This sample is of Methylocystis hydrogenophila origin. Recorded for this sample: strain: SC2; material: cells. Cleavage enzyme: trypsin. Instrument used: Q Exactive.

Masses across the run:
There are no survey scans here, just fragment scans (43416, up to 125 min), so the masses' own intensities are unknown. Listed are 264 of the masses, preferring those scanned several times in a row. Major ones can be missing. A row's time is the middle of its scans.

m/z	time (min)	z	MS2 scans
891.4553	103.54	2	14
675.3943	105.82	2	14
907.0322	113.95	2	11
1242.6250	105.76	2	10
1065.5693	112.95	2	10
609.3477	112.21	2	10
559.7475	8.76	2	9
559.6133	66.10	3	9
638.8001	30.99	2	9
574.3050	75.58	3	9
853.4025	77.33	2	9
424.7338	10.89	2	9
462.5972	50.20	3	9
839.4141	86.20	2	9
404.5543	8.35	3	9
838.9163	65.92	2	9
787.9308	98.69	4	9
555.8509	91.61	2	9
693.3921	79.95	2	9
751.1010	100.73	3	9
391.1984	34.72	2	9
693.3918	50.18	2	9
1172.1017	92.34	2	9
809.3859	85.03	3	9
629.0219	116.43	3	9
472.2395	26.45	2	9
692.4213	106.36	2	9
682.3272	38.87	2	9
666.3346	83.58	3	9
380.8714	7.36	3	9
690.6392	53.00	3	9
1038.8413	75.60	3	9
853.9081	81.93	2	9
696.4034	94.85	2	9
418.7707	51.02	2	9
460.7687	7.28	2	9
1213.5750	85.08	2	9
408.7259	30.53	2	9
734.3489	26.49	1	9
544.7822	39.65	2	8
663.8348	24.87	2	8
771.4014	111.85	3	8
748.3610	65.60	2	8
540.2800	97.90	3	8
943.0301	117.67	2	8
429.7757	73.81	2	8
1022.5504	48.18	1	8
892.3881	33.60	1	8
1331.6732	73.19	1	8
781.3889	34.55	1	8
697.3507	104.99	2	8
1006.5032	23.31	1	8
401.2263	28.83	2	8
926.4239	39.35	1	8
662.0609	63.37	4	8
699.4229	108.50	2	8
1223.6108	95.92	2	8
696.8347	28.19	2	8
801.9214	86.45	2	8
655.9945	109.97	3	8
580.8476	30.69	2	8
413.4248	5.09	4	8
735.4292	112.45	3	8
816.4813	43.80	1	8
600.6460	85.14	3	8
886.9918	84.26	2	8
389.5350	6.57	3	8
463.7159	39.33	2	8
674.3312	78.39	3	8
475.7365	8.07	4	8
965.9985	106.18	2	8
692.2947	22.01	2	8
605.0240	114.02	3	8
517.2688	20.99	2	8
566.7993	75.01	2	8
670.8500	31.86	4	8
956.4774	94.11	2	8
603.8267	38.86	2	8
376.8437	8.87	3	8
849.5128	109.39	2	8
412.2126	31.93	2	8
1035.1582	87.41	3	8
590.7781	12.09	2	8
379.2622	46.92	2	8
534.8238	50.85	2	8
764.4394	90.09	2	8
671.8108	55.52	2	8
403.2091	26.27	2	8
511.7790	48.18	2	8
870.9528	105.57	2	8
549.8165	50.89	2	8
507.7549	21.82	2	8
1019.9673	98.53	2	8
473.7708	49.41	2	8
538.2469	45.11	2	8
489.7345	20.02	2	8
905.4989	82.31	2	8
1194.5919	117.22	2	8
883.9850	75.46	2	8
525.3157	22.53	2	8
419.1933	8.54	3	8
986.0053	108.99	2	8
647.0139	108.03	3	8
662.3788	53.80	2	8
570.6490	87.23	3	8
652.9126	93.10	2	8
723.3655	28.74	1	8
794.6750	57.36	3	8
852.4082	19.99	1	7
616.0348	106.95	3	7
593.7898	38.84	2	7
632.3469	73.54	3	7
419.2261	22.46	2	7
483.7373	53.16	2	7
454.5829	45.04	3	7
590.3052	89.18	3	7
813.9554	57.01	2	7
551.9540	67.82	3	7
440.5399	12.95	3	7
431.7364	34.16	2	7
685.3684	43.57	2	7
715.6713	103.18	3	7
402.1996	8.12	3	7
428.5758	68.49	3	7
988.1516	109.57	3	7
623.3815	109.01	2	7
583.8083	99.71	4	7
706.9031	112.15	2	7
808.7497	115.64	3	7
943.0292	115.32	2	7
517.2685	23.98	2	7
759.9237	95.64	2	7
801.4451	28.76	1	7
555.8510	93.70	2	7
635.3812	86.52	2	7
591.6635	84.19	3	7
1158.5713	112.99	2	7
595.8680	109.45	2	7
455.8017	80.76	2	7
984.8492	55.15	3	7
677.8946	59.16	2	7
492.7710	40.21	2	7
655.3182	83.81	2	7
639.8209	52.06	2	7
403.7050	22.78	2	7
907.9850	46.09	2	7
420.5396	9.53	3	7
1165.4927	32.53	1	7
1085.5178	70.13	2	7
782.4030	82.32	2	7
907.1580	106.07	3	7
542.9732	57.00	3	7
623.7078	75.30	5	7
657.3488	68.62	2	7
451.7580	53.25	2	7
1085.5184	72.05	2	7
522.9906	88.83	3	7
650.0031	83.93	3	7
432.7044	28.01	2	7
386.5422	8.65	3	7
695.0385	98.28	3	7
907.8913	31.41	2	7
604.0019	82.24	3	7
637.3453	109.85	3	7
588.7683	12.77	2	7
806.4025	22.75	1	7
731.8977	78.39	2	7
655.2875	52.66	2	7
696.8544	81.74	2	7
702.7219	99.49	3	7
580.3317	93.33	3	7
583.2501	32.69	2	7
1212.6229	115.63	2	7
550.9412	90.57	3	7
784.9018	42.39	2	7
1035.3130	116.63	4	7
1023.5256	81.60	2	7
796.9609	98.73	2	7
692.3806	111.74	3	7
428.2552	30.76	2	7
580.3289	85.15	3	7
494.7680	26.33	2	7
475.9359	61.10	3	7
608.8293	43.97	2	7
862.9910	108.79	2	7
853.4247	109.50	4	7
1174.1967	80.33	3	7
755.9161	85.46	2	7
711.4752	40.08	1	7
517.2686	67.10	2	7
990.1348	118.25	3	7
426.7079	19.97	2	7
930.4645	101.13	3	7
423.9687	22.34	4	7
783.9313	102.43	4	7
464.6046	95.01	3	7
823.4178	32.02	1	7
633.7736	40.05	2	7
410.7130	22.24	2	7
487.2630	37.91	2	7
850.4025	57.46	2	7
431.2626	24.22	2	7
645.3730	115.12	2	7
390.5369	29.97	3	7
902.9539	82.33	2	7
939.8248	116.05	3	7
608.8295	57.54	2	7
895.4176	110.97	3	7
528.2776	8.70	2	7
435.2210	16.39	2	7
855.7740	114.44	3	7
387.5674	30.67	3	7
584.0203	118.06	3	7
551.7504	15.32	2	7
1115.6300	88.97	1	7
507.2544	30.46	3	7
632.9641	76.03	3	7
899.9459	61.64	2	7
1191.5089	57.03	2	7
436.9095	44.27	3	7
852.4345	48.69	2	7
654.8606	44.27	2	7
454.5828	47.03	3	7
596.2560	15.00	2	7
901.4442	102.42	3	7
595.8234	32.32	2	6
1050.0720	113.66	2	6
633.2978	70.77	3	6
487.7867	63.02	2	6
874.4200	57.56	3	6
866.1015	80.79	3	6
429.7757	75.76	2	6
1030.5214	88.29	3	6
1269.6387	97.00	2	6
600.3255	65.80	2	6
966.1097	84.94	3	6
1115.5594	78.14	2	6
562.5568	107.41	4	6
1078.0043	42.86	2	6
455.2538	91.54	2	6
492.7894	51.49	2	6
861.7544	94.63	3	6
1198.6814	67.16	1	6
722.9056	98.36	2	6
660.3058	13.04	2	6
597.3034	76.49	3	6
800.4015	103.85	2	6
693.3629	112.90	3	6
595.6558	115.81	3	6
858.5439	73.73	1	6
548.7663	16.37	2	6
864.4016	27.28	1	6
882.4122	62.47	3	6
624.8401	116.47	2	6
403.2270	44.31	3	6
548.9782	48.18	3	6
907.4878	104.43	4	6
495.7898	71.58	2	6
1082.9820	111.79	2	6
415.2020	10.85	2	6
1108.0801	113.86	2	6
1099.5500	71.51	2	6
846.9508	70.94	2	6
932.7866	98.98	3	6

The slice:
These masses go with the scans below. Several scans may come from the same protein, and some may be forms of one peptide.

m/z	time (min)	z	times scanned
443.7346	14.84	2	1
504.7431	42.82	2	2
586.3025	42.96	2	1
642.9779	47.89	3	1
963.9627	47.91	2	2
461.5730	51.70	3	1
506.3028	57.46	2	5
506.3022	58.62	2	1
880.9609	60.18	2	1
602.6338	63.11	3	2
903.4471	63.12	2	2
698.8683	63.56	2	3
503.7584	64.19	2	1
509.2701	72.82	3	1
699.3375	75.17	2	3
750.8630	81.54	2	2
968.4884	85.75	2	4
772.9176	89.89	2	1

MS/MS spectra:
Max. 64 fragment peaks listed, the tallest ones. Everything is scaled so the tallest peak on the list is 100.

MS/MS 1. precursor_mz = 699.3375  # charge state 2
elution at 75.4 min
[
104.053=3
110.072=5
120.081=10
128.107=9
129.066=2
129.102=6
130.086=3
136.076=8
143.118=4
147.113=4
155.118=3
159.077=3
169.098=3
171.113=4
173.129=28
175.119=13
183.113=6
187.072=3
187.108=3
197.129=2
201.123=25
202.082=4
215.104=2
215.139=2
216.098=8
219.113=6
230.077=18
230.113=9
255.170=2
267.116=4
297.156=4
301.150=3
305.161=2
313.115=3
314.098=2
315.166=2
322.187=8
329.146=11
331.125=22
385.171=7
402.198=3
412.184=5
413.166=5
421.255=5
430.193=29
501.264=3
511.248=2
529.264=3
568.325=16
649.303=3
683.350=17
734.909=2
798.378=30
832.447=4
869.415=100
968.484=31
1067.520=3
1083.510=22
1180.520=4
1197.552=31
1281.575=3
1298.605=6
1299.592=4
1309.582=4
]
Candidates, best first:
* VTNDVADDFVFR | 0.99
Source protein: Cytochrome-c peroxidase (F7D13_15315, A0ABX6EKG8, Methylocystis rosea)
Fragment annotation: 869.415 = y7, 968.484 = y8, 1197.552 = y10, 798.378 = y6, 430.193 = b4, 173.129 = a2, 201.123 = b2, 331.125 = internal-TND, 1083.510 = y9, 230.077 = internal-ND, 683.350 = y5, 568.325 = y4, 175.119 = y1, 329.146 = internal-NDV, 120.081 = imm. F, 322.187 = y2, 216.098 = internal-TN, 183.113 = b2-H2O, 1298.605 = y11, 412.184 = b4-H2O, 413.166 = b4-NH3, 421.255 = y3, 1180.520 = y10-NH3, 171.113 = internal-VA, 297.156 = b3-H2O, 202.082 = internal-ND-CO, 143.118 = internal-VA-CO, 402.198 = a4, 1281.575 = y11-NH3, 159.077 = internal-AD-CO, 501.264 = a5, 529.264 = b5, 187.108 = internal-DV-CO, 187.072 = internal-AD, 313.115 = internal-TND-H2O, 215.104 = internal-DV, 315.166 = b3, 511.248 = b5-H2O, 305.161 = y2-NH3

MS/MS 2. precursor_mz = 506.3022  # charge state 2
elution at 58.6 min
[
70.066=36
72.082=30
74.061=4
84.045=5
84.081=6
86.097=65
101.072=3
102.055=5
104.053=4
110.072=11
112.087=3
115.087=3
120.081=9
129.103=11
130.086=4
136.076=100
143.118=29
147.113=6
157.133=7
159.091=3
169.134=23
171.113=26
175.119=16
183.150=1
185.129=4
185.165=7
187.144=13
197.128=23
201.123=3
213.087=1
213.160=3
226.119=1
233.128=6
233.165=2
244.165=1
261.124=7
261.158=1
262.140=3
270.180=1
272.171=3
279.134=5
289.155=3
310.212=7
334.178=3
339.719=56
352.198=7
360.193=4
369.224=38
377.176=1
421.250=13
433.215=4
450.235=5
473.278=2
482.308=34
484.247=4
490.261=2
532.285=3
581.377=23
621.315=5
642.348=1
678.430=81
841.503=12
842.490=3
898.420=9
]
Candidates, best first:
* AVYPVLPPR | 0.99
Source protein: a variant or close relative of Cytochrome-c peroxidase (F7D13_15315, A0ABX6EKG8, Methylocystis rosea)
Fragment annotation: 136.076 = imm. Y, 678.430 = y6, 86.097 = imm. L/I, 339.719 = y6(2+), 369.224 = y3, 70.066 = imm. P, 482.308 = y4, 72.082 = imm. V, 143.118 = a2, 171.113 = b2, 197.128 = internal-PV, 169.134 = internal-PV-CO, 581.377 = y5, 175.119 = y1, 421.250 = y7(2+), 185.165 = internal-VL-CO, 310.212 = internal-PVL, 352.198 = y3-NH3, 261.124 = internal-YP, 233.128 = internal-YP-CO, 360.193 = internal-VYP, 213.160 = internal-VL, 334.178 = b3, 112.087 = imm. R-NH3, 272.171 = y2, 473.278 = internal-YPVL

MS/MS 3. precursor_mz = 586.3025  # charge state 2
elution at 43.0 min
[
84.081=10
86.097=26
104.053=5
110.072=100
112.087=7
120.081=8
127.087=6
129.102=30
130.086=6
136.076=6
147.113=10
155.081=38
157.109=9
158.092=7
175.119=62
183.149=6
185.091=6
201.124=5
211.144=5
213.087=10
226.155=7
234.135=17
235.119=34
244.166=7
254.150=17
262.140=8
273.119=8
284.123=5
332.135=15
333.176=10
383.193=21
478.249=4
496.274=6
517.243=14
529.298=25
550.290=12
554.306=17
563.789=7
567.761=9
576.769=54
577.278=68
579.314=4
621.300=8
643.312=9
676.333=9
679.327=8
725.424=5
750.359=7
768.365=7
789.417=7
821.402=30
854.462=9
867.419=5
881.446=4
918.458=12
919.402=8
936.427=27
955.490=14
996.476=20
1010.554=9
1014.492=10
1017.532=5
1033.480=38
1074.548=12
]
Candidates, best first:
* PGVEIM(ox)PVADK | 0.99
Source protein: Cytochrome-c peroxidase (F7D13_15315, A0ABX6EKG8, Methylocystis rosea)
Fragment annotation: 155.081 = b2, 129.102 = y1-H2O, 86.097 = imm. L/I, 529.298 = y5, 383.193 = b4, 554.306 = parent-CH4SO(2+), 254.150 = b3, 1074.548 = y10, 918.458 = y8, 84.081 = imm. K-NH3, 333.176 = y3, 147.113 = y1, 854.462 = y8-CH4SO, 1010.554 = y10-CH4SO, 676.333 = y6, 643.312 = b6, 262.140 = y2, 789.417 = y7, 226.155 = a3, 127.087 = a2, 130.086 = y1-NH3, 496.274 = b5, 725.424 = y7-CH4SO, 1017.532 = y9, 104.053 = imm. M, 579.314 = b6-CH4SO

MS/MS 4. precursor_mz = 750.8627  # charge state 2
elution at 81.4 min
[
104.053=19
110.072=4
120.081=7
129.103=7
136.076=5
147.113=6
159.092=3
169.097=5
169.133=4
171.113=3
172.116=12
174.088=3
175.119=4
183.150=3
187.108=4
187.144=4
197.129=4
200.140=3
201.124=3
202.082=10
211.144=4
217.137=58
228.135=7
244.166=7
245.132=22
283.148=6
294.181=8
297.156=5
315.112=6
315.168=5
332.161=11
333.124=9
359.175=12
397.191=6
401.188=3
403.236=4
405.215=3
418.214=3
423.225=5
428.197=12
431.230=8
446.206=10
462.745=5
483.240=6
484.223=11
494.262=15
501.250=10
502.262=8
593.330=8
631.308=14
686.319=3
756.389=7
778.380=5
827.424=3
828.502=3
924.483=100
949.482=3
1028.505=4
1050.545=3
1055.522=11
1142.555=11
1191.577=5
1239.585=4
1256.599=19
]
Candidates, best first:
* MLNSMPAYVAEFK | 0.99
Source protein: Cytochrome-c peroxidase (F7D13_15315, A0ABX6EKG8, Methylocystis rosea)
Fragment annotation: 924.483 = y8, 217.137 = a2, 245.132 = b2, 104.053 = imm. M, 1256.599 = y11, 494.262 = y4, 631.308 = internal-PAYVAE, 359.175 = b3, 428.197 = b4-H2O, 1055.522 = y9, 1142.555 = y10, 332.161 = internal-PAY, 446.206 = b4, 202.082 = internal-NS, 333.124 = internal-NSM, 294.181 = y2, 502.262 = internal-PAYVA, 593.330 = y5, 431.230 = internal-PAYV, 120.081 = imm. F, 129.103 = y1-H2O, 228.135 = internal-LN, 756.389 = y6, 315.112 = internal-NSM-H2O, 147.113 = y1, 462.745 = y8(2+), 297.156 = internal-LNS-H2O, 169.097 = internal-PA, 315.168 = internal-LNS, 136.076 = imm. Y, 423.225 = y3, 405.215 = y3-H2O, 200.140 = internal-LN-CO, 174.088 = internal-NS-CO, 418.214 = a4, 827.424 = y7, 171.113 = internal-VA

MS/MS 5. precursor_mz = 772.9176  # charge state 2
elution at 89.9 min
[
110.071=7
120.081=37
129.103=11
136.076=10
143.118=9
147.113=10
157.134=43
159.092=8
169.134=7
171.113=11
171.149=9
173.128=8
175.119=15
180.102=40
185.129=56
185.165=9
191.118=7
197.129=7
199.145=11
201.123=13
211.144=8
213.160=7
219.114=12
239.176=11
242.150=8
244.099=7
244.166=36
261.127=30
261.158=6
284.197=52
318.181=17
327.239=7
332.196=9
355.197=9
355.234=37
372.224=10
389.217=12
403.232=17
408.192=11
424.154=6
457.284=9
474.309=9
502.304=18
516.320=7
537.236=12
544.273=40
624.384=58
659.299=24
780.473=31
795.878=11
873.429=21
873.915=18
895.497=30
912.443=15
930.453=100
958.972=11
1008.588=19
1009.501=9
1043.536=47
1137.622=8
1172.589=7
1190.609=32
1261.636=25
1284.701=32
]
Candidates, best first:
* AIVAFLGTLN(deam)GDQPK | 0.99
Source protein: Cytochrome-c peroxidase (F7D13_15315, A0ABX6EKG8, Methylocystis rosea)
Fragment annotation: 930.453 = y9, 185.129 = b2, 284.197 = b3, 1043.536 = y10, 157.134 = a2, 544.273 = y5, 120.081 = imm. F, 355.234 = b4, 244.166 = y2, 1190.609 = y11, 1261.636 = y12, 659.299 = y6, 873.429 = y8, 502.304 = b5, 318.181 = internal-VAF, 912.443 = y9-H2O, 219.114 = internal-AF, 389.217 = internal-AFLG, 171.113 = internal-VA, 129.103 = y1-H2O, 372.224 = y3, 147.113 = y1, 474.309 = a5, 355.197 = y3-NH3, 143.118 = internal-VA-CO, 332.196 = internal-AFL, 185.165 = internal-IV-CO, 1172.589 = y11-H2O, 191.118 = internal-AF-CO, 327.239 = a4, 213.160 = internal-IV, 261.158 = internal-FL

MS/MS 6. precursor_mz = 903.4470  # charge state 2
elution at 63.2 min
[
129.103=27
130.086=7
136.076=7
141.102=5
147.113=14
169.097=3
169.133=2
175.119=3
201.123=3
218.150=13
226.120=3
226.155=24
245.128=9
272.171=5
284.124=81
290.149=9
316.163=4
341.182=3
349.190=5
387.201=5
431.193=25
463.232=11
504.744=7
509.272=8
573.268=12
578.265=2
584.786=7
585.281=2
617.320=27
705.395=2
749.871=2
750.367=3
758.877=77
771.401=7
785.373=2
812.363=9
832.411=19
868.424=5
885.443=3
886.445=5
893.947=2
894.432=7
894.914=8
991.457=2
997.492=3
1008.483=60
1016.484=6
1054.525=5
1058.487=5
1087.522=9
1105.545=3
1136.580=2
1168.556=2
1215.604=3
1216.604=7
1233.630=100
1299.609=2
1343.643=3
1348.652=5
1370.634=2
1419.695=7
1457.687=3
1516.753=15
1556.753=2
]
Candidates, best first:
* AAFPADPKPVSFDNMAK | 0.99
Source protein: Cytochrome-c peroxidase (F7D13_15315, A0ABX6EKG8, Methylocystis rosea)
Fragment annotation: 1233.630 = y11, 284.124 = internal-PAD, 758.877 = y14(2+), 1008.483 = y9, 129.103 = y1-H2O, 617.320 = y11(2+), 431.193 = internal-FPAD, 226.155 = internal-PK, 832.411 = y15(2+), 1516.753 = y14, 147.113 = y1, 218.150 = y2, 573.268 = b6, 463.232 = y4, 290.149 = b3, 245.128 = internal-FP, 812.363 = y7, 509.272 = internal-PADPK, 130.086 = y1-NH3, 1216.604 = y11-NH3, 1419.695 = y13, 894.432 = parent-H2O(2+), 504.744 = y9(2+), 387.201 = b4, 141.102 = internal-PA-CO, 1348.652 = y12, 349.190 = y3, 316.163 = internal-AFP, 750.367 = y14-NH3(2+), 1215.604 = y11-H2O, 169.097 = internal-PA, 201.123 = y2-NH3, 341.182 = internal-DPK, 991.457 = y9-NH3, 1136.580 = y10, 749.871 = y14-H2O(2+), 578.265 = y5

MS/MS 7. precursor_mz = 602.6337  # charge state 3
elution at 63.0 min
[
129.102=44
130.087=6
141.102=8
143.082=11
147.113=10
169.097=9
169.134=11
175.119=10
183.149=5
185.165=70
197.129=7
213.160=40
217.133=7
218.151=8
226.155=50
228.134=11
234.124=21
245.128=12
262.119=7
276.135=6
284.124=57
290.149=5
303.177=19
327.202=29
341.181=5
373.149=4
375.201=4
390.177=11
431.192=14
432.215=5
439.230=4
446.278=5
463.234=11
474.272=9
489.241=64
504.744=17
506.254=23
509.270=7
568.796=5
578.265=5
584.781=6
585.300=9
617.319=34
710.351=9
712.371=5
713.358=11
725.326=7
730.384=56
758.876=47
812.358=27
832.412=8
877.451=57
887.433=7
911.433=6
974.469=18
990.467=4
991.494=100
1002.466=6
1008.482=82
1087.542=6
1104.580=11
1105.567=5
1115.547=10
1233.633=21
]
The same neutral mass as scan 6, at another charge and at about the same time. The peaks in common include scan 6's y5, y7, y9, y9(2+), y11, y11(2+), y14(2+) and y15(2+).
Candidates, best first:
* AAFPADPKPVSFDNMAK | 0.99
Source protein: Cytochrome-c peroxidase (F7D13_15315, A0ABX6EKG8, Methylocystis rosea)
Fragment annotation: 1008.482 = y9, 877.451 = b9-H2O, 284.124 = internal-PAD, 758.876 = y14(2+), 129.102 = y1-H2O, 617.319 = y11(2+), 812.358 = y7, 506.254 = y14(3+), 1233.633 = y11, 504.744 = y9(2+), 431.192 = internal-FPAD, 143.082 = b2, 463.234 = y4, 147.113 = y1, 710.351 = y13(2+), 218.151 = y2, 832.412 = y15(2+), 509.270 = internal-PADPK, 725.326 = y6, 130.087 = y1-NH3, 911.433 = y8, 290.149 = b3, 578.265 = y5, 568.796 = y10(2+), 341.181 = internal-DPK, 439.230 = b9-H2O(2+), 990.467 = y9-H2O

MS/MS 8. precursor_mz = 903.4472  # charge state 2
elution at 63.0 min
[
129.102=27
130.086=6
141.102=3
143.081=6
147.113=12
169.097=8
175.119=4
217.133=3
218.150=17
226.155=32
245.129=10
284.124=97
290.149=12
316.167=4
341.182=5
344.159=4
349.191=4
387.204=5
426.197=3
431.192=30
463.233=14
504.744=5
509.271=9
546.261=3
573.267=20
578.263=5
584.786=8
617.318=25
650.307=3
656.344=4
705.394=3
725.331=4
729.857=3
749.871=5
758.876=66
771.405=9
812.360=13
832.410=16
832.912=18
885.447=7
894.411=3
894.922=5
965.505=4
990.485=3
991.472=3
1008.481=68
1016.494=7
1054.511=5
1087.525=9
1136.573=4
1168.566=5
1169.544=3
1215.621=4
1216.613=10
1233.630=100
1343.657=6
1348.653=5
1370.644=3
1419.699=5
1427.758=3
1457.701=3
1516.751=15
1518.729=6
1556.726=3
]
The same precursor as scan 6 and at about the same time. Recurring here: scan 6's y10, y11, y11(2+), y12, y13, y14, y14(2+) and y15(2+).
Candidates, best first:
* AAFPADPKPVSFDNMAK | 0.99
Source protein: Cytochrome-c peroxidase (F7D13_15315, A0ABX6EKG8, Methylocystis rosea)
Fragment annotation: 1233.630 = y11, 284.124 = internal-PAD, 1008.481 = y9, 758.876 = y14(2+), 226.155 = internal-PK, 431.192 = internal-FPAD, 129.102 = y1-H2O, 617.318 = y11(2+), 573.267 = b6, 832.912 = y15(2+) iso1, 218.150 = y2, 832.410 = y15(2+), 1516.751 = y14, 463.233 = y4, 812.360 = y7, 290.149 = b3, 147.113 = y1, 245.129 = internal-FP, 1216.613 = y11-NH3, 509.271 = internal-PADPK, 169.097 = internal-PA, 143.081 = b2, 130.086 = y1-NH3, 1343.657 = b13, 749.871 = y14-H2O(2+), 341.182 = internal-DPK, 1419.699 = y13, 1348.653 = y12, 387.204 = b4, 578.263 = y5, 504.744 = y9(2+), 316.167 = internal-AFP, 349.191 = y3, 1136.573 = y10, 1215.621 = y11-H2O, 725.331 = y6, 894.411 = y8-NH3, 141.102 = internal-PA-CO, 217.133 = internal-FP-CO, 1457.701 = b14

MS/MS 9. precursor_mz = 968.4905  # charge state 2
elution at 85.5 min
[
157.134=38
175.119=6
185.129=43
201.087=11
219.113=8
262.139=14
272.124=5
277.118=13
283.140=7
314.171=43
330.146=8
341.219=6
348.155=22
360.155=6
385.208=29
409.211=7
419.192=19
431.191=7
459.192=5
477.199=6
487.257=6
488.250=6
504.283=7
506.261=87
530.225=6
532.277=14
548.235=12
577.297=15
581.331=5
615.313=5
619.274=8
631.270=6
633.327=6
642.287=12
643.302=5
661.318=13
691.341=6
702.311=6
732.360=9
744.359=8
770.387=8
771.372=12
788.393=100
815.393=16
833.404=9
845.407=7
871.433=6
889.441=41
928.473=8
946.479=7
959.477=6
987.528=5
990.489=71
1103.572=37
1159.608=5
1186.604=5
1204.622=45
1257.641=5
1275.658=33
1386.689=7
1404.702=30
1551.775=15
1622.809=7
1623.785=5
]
Candidates, best first:
* AIEAFEATLTTPNAPFDK | 0.99
Source protein: Cytochrome-c peroxidase (F7D13_15315, A0ABX6EKG8, Methylocystis rosea)
Fragment annotation: 788.393 = y7, 506.261 = y4, 990.489 = y9, 1204.622 = y11, 185.129 = b2, 314.171 = b3, 889.441 = y8, 157.134 = a2, 1103.572 = y10, 1275.658 = y12, 1404.702 = y13, 385.208 = b4, 348.155 = internal-EAF, 419.192 = internal-AFEA, 815.393 = b8-H2O, 577.297 = y5, 1551.775 = y14, 262.139 = y2, 532.277 = b5, 661.318 = b6, 277.118 = internal-FE, 642.287 = internal-PNAPFD, 771.372 = y7-NH3, 201.087 = internal-EA, 732.360 = b7, 833.404 = b8, 219.113 = internal-AF, 928.473 = b9-H2O, 330.146 = internal-EAF-H2O, 770.387 = y7-H2O, 504.283 = a5, 431.191 = internal-APFD, 283.140 = internal-PNA, 1622.809 = y15, 1386.689 = y13-H2O, 409.211 = y3, 360.155 = internal-PFD, 488.250 = y4-H2O, 477.199 = internal-EAFE, 871.433 = y8-H2O, 691.341 = y6, 959.477 = parent-H2O(2+), 633.327 = a6, 1257.641 = y12-H2O, 1186.604 = y11-H2O

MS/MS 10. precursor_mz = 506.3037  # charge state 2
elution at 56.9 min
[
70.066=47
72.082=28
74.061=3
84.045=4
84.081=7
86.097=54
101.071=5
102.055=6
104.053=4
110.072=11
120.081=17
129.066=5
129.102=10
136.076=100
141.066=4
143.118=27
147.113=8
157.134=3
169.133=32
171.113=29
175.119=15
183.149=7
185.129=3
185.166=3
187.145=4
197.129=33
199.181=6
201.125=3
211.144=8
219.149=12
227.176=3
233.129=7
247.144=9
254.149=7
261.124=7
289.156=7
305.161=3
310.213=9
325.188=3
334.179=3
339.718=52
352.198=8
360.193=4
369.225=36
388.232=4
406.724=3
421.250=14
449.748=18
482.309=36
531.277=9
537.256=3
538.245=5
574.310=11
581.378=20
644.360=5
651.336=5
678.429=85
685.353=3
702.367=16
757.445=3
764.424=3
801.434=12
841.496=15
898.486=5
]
Same precursor as scan 2, but 2 min earlier. Shared peaks include scan 2's b3, y1, y3, y4, y5, y6, y6(2+) and y7(2+).
Candidates, best first:
* AVYPVLPPR | 0.99
Source protein: a variant or close relative of Cytochrome-c peroxidase (F7D13_15315, A0ABX6EKG8, Methylocystis rosea)
Fragment annotation: 136.076 = imm. Y, 678.429 = y6, 86.097 = imm. L/I, 339.718 = y6(2+), 70.066 = imm. P, 369.225 = y3, 482.309 = y4, 197.129 = internal-PV, 169.133 = internal-PV-CO, 171.113 = b2, 72.082 = imm. V, 143.118 = a2, 581.378 = y5, 175.119 = y1, 841.496 = y7, 421.250 = y7(2+), 310.213 = internal-PVL, 352.198 = y3-NH3, 211.144 = internal-LP, 183.149 = internal-LP-CO, 261.124 = internal-YP, 233.129 = internal-YP-CO, 360.193 = internal-VYP, 334.179 = b3

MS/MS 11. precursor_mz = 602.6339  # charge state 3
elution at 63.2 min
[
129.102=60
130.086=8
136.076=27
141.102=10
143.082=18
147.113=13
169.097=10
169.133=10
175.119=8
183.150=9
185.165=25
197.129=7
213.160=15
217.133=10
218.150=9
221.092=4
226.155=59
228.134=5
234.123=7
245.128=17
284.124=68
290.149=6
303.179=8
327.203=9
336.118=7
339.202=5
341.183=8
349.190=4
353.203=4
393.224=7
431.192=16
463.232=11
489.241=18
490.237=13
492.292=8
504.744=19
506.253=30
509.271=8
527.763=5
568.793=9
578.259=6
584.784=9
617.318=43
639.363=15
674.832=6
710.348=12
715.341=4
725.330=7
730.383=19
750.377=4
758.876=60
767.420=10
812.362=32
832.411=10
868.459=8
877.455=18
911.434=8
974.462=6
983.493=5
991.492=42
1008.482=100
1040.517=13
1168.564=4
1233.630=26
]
Same neutral mass as scan 8, at another charge and at about the same time. Recurring here: that scan's y6, y7, y9, y9(2+), y11, y11(2+), y14(2+) and y15(2+).
Candidates, best first:
* AAFPADPKPVSFDNMAK | 0.99
Source protein: Cytochrome-c peroxidase (F7D13_15315, A0ABX6EKG8, Methylocystis rosea)
Fragment annotation: 1008.482 = y9, 284.124 = internal-PAD, 129.102 = y1-H2O, 758.876 = y14(2+), 226.155 = internal-PK, 617.318 = y11(2+), 812.362 = y7, 506.253 = y14(3+), 1233.630 = y11, 504.744 = y9(2+), 143.082 = b2, 877.455 = b9-H2O, 245.128 = internal-FP, 431.192 = internal-FPAD, 147.113 = y1, 710.348 = y13(2+), 463.232 = y4, 217.133 = internal-FP-CO, 169.097 = internal-PA, 169.133 = internal-PV-CO, 832.411 = y15(2+), 141.102 = internal-PA-CO, 218.150 = y2, 568.793 = y10(2+), 509.271 = internal-PADPK, 911.434 = y8, 130.086 = y1-NH3, 341.183 = internal-DPK, 725.330 = y6, 197.129 = internal-PV, 578.259 = y5, 290.149 = b3, 674.832 = y12(2+), 349.190 = y3

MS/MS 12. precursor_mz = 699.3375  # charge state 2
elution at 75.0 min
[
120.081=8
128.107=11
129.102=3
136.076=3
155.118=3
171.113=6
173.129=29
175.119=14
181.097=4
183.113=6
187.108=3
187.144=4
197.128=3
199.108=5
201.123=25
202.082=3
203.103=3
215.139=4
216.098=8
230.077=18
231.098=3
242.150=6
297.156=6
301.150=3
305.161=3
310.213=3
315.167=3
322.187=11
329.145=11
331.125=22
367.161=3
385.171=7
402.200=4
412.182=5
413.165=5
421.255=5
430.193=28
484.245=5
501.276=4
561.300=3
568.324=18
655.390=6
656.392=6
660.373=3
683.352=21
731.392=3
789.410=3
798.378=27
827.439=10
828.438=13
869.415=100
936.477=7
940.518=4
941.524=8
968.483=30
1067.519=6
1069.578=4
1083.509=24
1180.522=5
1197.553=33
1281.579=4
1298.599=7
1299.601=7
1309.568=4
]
The same precursor as scan 1 and at about the same time. Recurring here: scan 1's y4, y5, y6, y7, y8, y9, y10 and y11.
Candidates, best first:
* VTNDVADDFVFR | 0.99
Source protein: Cytochrome-c peroxidase (F7D13_15315, A0ABX6EKG8, Methylocystis rosea)
Fragment annotation: 869.415 = y7, 1197.553 = y10, 968.483 = y8, 173.129 = a2, 430.193 = b4, 798.378 = y6, 201.123 = b2, 1083.509 = y9, 331.125 = internal-TND, 683.352 = y5, 568.324 = y4, 230.077 = internal-ND, 175.119 = y1, 329.145 = internal-NDV, 322.187 = y2, 120.081 = imm. F, 216.098 = internal-TN, 1299.601 = y11 iso1, 1298.599 = y11, 171.113 = internal-VA, 297.156 = b3-H2O, 183.113 = b2-H2O, 413.165 = b4-NH3, 412.182 = b4-H2O, 421.255 = y3, 1180.522 = y10-NH3, 402.200 = a4, 1281.579 = y11-NH3, 315.167 = b3, 305.161 = y2-NH3, 202.082 = internal-ND-CO

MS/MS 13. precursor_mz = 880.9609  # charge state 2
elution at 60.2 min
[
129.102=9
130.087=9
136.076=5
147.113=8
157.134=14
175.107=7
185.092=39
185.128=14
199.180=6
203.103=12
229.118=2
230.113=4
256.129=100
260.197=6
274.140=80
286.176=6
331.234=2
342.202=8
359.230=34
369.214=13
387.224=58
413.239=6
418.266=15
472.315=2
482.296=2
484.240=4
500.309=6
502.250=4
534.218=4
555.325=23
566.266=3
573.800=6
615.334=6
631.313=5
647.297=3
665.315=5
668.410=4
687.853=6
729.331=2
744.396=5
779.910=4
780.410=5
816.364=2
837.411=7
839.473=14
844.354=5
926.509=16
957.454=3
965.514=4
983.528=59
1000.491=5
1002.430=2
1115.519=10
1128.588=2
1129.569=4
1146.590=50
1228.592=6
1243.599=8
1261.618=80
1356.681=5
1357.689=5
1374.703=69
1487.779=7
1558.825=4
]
Candidates, best first:
* TTAIIDYGSGNLHSALK | 0.99
Source protein: Imidazole glycerol phosphate synthase subunit HisH (hisH, A0ABX6EKJ1, Methylocystis rosea)
Fragment annotation: 256.129 = b3-H2O, 274.140 = b3, 1261.618 = y12, 1374.703 = y13, 983.528 = y10, 387.224 = b4, 1146.590 = y11, 185.092 = b2-H2O, 359.230 = a4, 555.325 = y5, 926.509 = y9, 418.266 = y4, 839.473 = y8, 157.134 = internal-AI-CO, 185.128 = internal-AI, 369.214 = b4-H2O, 203.103 = b2, 130.087 = y1-NH3, 129.102 = y1-H2O, 147.113 = y1, 1243.599 = y12-H2O, 342.202 = internal-IID, 1487.779 = y14, 175.107 = a2, 687.853 = y13(2+), 500.309 = b5, 573.800 = y11(2+), 413.239 = internal-AIID, 615.334 = b6, 260.197 = y2, 286.176 = internal-TAI, 136.076 = imm. Y, 744.396 = y14(2+), 1357.689 = y13-H2O iso1, 631.313 = y12(2+), 780.410 = y15(2+) iso1, 1356.681 = y13-H2O, 668.410 = y6, 965.514 = y10-H2O, 1558.825 = y15, 779.910 = y15(2+), 1129.569 = y11-NH3, 472.315 = a5, 331.234 = y3, 482.296 = b5-H2O, 1128.588 = y11-H2O, 229.118 = internal-ID

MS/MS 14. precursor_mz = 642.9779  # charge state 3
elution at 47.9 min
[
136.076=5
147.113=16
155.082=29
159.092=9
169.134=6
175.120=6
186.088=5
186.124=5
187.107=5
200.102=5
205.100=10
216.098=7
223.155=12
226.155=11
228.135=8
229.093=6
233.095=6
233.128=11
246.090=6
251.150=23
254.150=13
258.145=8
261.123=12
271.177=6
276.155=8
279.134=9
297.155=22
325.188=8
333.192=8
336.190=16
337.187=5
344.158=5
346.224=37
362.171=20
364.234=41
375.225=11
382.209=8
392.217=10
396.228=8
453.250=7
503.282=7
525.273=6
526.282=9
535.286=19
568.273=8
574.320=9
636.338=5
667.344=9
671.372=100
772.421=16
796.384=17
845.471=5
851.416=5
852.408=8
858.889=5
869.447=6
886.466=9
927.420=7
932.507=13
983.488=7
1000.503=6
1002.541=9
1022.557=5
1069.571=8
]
Candidates, best first:
* GPVQADVEMNNTPAQVEK | 0.99
Source protein: Cytochrome-c peroxidase (F7D13_15315, A0ABX6EKG8, Methylocystis rosea)
Fragment annotation: 671.372 = y6, 155.082 = b2, 297.155 = internal-PAQ, 796.384 = b8, 336.190 = y6(2+), 772.421 = y7, 147.113 = y1, 254.150 = b3, 375.225 = y3, 226.155 = a3, 886.466 = y8, 667.344 = b7, 574.320 = y5, 258.145 = y2-H2O, 568.273 = b6, 325.188 = internal-PVQ, 276.155 = y2, 382.209 = b4, 228.135 = internal-VQ, 216.098 = internal-NT, 927.420 = b9, 983.488 = y9-NH3, 503.282 = y4, 453.250 = b5, 1000.503 = y9, 229.093 = internal-NN, 246.090 = internal-MN, 200.102 = internal-QA

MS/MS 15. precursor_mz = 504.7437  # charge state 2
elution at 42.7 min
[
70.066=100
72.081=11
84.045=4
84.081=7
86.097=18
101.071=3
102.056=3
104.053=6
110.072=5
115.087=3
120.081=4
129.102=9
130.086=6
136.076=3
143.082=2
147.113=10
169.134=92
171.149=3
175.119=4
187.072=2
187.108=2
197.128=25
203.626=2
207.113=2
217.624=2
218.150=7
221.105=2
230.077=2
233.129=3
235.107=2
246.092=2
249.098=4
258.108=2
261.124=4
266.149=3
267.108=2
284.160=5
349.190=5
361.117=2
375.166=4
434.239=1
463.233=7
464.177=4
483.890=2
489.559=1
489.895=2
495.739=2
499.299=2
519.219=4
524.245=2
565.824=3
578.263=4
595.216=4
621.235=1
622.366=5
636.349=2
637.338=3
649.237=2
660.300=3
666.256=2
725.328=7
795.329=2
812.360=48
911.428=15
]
Compared with scan 7, the neutral mass is about 797.41 Da lighter. Shared peaks include that scan's y1, y2, y4, y5, y6, y7 and y8.
Candidates, best first:
* PVSFDNMAK | 0.99
Source protein: Cytochrome-c peroxidase (F7D13_15315, A0ABX6EKG8, Methylocystis rosea)
Fragment annotation: 70.066 = imm. P, 169.134 = a2, 812.360 = y7, 197.128 = b2, 911.428 = y8, 72.081 = imm. V, 147.113 = y1, 129.102 = y1-H2O, 84.081 = imm. K-NH3, 218.150 = y2, 463.233 = y4, 725.328 = y6, 104.053 = imm. M, 130.086 = y1-NH3, 349.190 = y3, 284.160 = b3, 578.263 = y5, 464.177 = internal-SFDN, 120.081 = imm. F, 266.149 = b3-H2O, 660.300 = b6, 495.739 = parent-H2O(2+), 795.329 = y7-NH3, 361.117 = internal-DNM, 235.107 = internal-SF, 230.077 = internal-DN, 187.108 = internal-VS, 207.113 = internal-SF-CO, 246.092 = internal-NM

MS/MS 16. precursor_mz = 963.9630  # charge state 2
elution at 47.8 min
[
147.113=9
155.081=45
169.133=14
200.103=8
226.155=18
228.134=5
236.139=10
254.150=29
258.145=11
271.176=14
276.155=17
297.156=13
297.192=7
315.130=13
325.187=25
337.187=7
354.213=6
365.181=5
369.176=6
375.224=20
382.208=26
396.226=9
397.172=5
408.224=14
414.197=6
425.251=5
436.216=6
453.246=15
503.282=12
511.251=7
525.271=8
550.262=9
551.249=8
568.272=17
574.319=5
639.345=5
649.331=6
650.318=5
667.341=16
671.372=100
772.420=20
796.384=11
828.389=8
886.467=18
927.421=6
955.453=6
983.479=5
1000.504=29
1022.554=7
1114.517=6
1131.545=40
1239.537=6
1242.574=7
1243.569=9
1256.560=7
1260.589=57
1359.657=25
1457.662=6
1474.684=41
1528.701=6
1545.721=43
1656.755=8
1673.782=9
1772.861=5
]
Same neutral mass as scan 14, at another charge and at about the same time. The peaks in common include scan 14's y2, y3, y4, y5, y6, y7, y8 and y9.
Candidates, best first:
* GPVQADVEMNNTPAQVEK | 0.99
Source protein: Cytochrome-c peroxidase (F7D13_15315, A0ABX6EKG8, Methylocystis rosea)
Fragment annotation: 671.372 = y6, 1260.589 = y11, 155.081 = b2, 1545.721 = y14, 1474.684 = y13, 1131.545 = y10, 1000.504 = y9, 254.150 = b3, 382.208 = b4, 1359.657 = y12, 325.187 = internal-PVQ, 772.420 = y7, 375.224 = y3, 886.467 = y8, 226.155 = a3, 568.272 = b6, 276.155 = y2, 667.341 = b7, 453.246 = b5, 315.130 = internal-QAD, 297.156 = internal-PAQ, 503.282 = y4, 258.145 = y2-H2O, 796.384 = b8, 236.139 = b3-H2O, 550.262 = b6-H2O, 1673.782 = y15, 396.226 = internal-PVQA, 1243.569 = y11-NH3, 147.113 = y1, 1656.755 = y15-NH3, 828.389 = y15-H2O(2+), 551.249 = b6-NH3, 200.103 = internal-QA, 1242.574 = y11-H2O, 511.251 = internal-PVQAD, 1256.560 = b12, 354.213 = a4, 436.216 = b5-NH3, 1457.662 = y13-NH3, 1528.701 = y14-NH3, 649.331 = b7-H2O, 955.453 = parent-NH3(2+), 927.421 = b9, 1114.517 = y10-NH3, 1239.537 = b12-NH3, 414.197 = internal-VQAD, 425.251 = a5, 574.319 = y5, 365.181 = b4-NH3, 1772.861 = y16, 650.318 = b7-NH3, 228.134 = internal-VQ, 983.479 = y9-NH3, 639.345 = a7

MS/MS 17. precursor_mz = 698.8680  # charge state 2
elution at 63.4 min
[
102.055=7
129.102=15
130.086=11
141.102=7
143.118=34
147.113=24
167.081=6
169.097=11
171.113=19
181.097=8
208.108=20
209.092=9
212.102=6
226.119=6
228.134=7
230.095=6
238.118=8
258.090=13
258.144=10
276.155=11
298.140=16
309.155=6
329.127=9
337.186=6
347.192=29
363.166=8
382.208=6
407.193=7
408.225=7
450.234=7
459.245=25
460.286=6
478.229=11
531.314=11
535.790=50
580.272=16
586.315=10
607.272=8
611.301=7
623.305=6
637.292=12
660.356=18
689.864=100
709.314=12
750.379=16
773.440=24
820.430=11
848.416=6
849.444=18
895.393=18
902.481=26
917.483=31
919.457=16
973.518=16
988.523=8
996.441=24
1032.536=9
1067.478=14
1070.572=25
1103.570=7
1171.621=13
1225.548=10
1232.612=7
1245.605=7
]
Candidates, best first: none found

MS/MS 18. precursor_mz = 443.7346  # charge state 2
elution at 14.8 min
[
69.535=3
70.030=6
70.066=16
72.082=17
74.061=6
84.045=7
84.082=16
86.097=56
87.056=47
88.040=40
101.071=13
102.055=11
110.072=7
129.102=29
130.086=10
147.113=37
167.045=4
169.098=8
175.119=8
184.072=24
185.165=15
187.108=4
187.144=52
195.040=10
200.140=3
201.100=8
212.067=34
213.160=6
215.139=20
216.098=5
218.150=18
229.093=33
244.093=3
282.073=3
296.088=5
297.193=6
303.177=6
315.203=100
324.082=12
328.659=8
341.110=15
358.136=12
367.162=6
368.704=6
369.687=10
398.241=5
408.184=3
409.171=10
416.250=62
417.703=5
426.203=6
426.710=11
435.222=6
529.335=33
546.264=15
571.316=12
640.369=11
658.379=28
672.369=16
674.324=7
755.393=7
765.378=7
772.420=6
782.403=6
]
Candidates, best first:
* NNEITPAK | 0.99
Source protein: Cytochrome-c peroxidase (F7D13_15315, A0ABX6EKG8, Methylocystis rosea)
Fragment annotation: 315.203 = y3, 416.250 = y4, 86.097 = imm. L/I, 187.144 = internal-IT-CO, 87.056 = a1, 147.113 = y1, 212.067 = b2-NH3, 229.093 = b2, 529.335 = y5, 129.102 = y1-H2O, 658.379 = y6, 215.139 = internal-IT, 218.150 = y2, 84.082 = imm. K-NH3, 70.066 = imm. P, 341.110 = b3-NH3, 358.136 = b3, 102.055 = imm. E, 640.369 = y6-H2O, 130.086 = y1-NH3, 201.100 = a2, 169.098 = internal-PA, 755.393 = y7-NH3, 84.045 = imm. E-H2O, 74.061 = imm. T, 772.420 = y7, 297.193 = y3-H2O, 435.222 = parent-NH3(2+), 398.241 = y4-H2O, 216.098 = internal-NE-CO, 200.140 = y2-H2O, 244.093 = internal-NE

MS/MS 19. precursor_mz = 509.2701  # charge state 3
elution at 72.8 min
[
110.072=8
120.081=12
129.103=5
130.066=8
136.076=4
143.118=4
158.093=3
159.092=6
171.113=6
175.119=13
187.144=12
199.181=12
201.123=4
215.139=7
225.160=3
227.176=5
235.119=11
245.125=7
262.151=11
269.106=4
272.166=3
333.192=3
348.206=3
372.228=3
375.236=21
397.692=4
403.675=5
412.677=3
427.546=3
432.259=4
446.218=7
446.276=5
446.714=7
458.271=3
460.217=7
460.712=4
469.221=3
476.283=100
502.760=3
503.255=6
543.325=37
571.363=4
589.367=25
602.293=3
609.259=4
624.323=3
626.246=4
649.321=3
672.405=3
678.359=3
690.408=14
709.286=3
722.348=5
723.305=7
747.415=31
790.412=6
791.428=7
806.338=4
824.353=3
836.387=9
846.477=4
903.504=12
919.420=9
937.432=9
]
Candidates, best first:
* IPHMGWNTLTLSR | 0.99
Source protein: Imidazole glycerol phosphate synthase subunit HisH (hisH, A0ABX6EKJ1, Methylocystis rosea)
Fragment annotation: 476.283 = y4, 589.367 = y5, 375.236 = y3, 690.408 = y6, 175.119 = y1, 187.144 = internal-TL-CO, 235.119 = internal-PH, 262.151 = y2, 836.387 = b7, 919.420 = b8-H2O, 937.432 = b8, 110.072 = imm. H, 723.305 = internal-PHMGWN, 460.217 = b8-H2O(2+), 215.139 = internal-TL, 245.125 = y2-NH3, 159.092 = imm. W, 722.348 = b6, 609.259 = internal-PHMGW, 460.712 = b8-NH3(2+), 201.123 = internal-LS, 269.106 = internal-HM, 571.363 = y5-H2O, 672.405 = y6-H2O, 649.321 = y11-H2O(2+), 348.206 = b3, 469.221 = b8(2+), 158.093 = y1-NH3, 458.271 = y4-H2O

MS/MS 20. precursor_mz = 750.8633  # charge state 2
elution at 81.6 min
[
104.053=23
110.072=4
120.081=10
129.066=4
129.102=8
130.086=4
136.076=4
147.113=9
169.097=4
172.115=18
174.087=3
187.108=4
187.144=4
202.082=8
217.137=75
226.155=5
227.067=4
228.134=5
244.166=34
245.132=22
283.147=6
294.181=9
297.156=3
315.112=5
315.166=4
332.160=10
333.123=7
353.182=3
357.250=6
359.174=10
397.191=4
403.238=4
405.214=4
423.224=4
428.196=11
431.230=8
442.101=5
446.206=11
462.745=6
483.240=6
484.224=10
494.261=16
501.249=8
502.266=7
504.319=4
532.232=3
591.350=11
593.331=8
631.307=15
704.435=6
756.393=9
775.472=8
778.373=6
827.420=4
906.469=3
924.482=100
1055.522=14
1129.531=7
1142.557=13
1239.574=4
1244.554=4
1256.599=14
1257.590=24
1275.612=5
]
The same precursor as scan 4 and at about the same time. Recurring here: that scan's y4, y5, y6, y8, y8(2+), y9, y10 and y11.
Candidates, best first:
* MLNSMPAYVAEFK | 0.99
Source protein: Cytochrome-c peroxidase (F7D13_15315, A0ABX6EKG8, Methylocystis rosea)
Fragment annotation: 924.482 = y8, 217.137 = a2, 104.053 = imm. M, 245.132 = b2, 494.261 = y4, 631.307 = internal-PAYVAE, 1256.599 = y11, 1055.522 = y9, 1142.557 = y10, 446.206 = b4, 428.196 = b4-H2O, 120.081 = imm. F, 359.174 = b3, 332.160 = internal-PAY, 756.393 = y6, 147.113 = y1, 294.181 = y2, 202.082 = internal-NS, 129.102 = y1-H2O, 431.230 = internal-PAYV, 593.331 = y5, 333.123 = internal-NSM, 502.266 = internal-PAYVA, 462.745 = y8(2+), 228.134 = internal-LN, 315.112 = internal-NSM-H2O, 169.097 = internal-PA, 423.224 = y3, 405.214 = y3-H2O, 1239.574 = y11-NH3, 315.166 = internal-LNS, 130.086 = y1-NH3, 136.076 = imm. Y, 906.469 = y8-H2O, 297.156 = internal-LNS-H2O, 174.087 = internal-NS-CO

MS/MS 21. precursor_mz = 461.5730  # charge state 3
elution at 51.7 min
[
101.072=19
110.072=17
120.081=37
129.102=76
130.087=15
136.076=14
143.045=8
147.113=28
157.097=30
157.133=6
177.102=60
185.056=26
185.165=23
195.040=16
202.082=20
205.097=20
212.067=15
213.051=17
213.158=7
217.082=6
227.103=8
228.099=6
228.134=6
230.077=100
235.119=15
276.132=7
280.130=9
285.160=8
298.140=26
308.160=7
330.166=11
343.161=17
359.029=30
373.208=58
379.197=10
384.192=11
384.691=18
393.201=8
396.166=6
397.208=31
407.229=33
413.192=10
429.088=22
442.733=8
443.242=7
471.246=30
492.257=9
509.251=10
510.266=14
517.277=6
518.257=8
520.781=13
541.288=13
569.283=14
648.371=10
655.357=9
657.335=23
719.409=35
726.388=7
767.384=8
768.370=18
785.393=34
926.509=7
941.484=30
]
Candidates, best first:
* DNLVGVQFHPEK | 0.99
Source protein: Imidazole glycerol phosphate synthase subunit HisH (hisH, A0ABX6EKJ1, Methylocystis rosea)
Fragment annotation: 230.077 = b2, 129.102 = y1-H2O, 373.208 = y3, 120.081 = imm. F, 785.393 = y6, 471.246 = y8(2+), 157.097 = internal-VG, 941.484 = y8, 147.113 = y1, 185.165 = internal-LV-CO, 657.335 = y5, 202.082 = a2, 101.072 = imm. Q, 384.691 = y6-NH3(2+), 768.370 = y6-NH3, 213.051 = b2-NH3, 343.161 = b3, 110.072 = imm. H, 212.067 = b2-H2O, 235.119 = internal-HP, 130.087 = y1-NH3, 510.266 = y4, 520.781 = y9(2+), 384.192 = y6-H2O(2+), 413.192 = internal-QFH, 492.257 = y4-H2O, 227.103 = internal-PE, 442.733 = y7(2+), 393.201 = y6(2+), 767.384 = y6-H2O, 213.158 = internal-LV, 228.134 = internal-NL

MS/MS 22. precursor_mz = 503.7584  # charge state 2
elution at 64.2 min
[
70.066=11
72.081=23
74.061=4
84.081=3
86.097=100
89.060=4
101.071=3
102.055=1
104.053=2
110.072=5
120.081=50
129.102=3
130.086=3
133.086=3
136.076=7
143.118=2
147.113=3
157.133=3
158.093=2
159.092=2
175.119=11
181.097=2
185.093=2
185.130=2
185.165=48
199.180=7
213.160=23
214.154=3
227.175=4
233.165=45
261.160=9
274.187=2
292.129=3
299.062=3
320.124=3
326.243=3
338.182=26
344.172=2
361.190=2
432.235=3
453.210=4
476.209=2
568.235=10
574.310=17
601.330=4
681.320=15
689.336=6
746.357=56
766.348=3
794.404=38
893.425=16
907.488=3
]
Candidates, best first:
* LFGDVHYR | 0.99
Source protein: Membrane protein (LMG27198_46240, A0A9W6LUJ8, Methylocystis echinoides)
Fragment annotation: 86.097 = imm. L/I, 746.357 = y6, 120.081 = imm. F, 233.165 = a2, 338.182 = y2, 72.081 = imm. V, 574.310 = y4, 893.425 = y7, 175.119 = y1, 261.160 = b2, 136.076 = imm. Y, 689.336 = y5, 110.072 = imm. H, 320.124 = internal-FGD, 158.093 = y1-NH3

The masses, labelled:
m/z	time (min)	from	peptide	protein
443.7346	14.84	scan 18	NNEITPAK	Cytochrome-c peroxidase (A0ABX6EKG8)
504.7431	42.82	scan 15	PVSFDNMAK	Cytochrome-c peroxidase (A0ABX6EKG8)
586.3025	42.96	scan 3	PGVEIM(ox)PVADK	Cytochrome-c peroxidase (A0ABX6EKG8)
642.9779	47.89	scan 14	GPVQADVEMNNTPAQVEK	Cytochrome-c peroxidase (A0ABX6EKG8)
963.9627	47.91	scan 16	GPVQADVEMNNTPAQVEK	Cytochrome-c peroxidase (A0ABX6EKG8)
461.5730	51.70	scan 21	DNLVGVQFHPEK	hisH
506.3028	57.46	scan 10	AVYPVLPPR	a variant or close relative of Cytochrome-c peroxidase (A0ABX6EKG8)
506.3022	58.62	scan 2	AVYPVLPPR	a variant or close relative of Cytochrome-c peroxidase (A0ABX6EKG8)
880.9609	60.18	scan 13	TTAIIDYGSGNLHSALK	hisH
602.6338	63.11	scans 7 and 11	AAFPADPKPVSFDNMAK	Cytochrome-c peroxidase (A0ABX6EKG8)
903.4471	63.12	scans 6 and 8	AAFPADPKPVSFDNMAK	Cytochrome-c peroxidase (A0ABX6EKG8)
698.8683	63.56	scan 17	unassigned	-
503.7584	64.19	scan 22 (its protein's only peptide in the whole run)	LFGDVHYR	Membrane protein (A0A9W6LUJ8) (rests on one peptide)
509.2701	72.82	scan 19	IPHMGWNTLTLSR	hisH
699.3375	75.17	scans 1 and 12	VTNDVADDFVFR	Cytochrome-c peroxidase (A0ABX6EKG8)
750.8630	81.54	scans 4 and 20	MLNSMPAYVAEFK	Cytochrome-c peroxidase (A0ABX6EKG8)
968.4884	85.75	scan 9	AIEAFEATLTTPNAPFDK	Cytochrome-c peroxidase (A0ABX6EKG8)
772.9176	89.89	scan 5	AIVAFLGTLN(deam)GDQPK	Cytochrome-c peroxidase (A0ABX6EKG8)

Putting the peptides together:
- Scans 1, 2, 3, 4, 5, 6, 7, 8, 9, 10, 11, 12, 14, 15, 16, 18 and 20: 10 peptides of Cytochrome-c peroxidase (F7D13_15315, A0ABX6EKG8, Methylocystis rosea) or of its close relatives.
- Scans 13, 19 and 21: 3 peptides of Imidazole glycerol phosphate synthase subunit HisH (hisH, A0ABX6EKJ1, Methylocystis rosea). These scans cover residues 2-18, 126-138 and 188-199 of its 216 residues.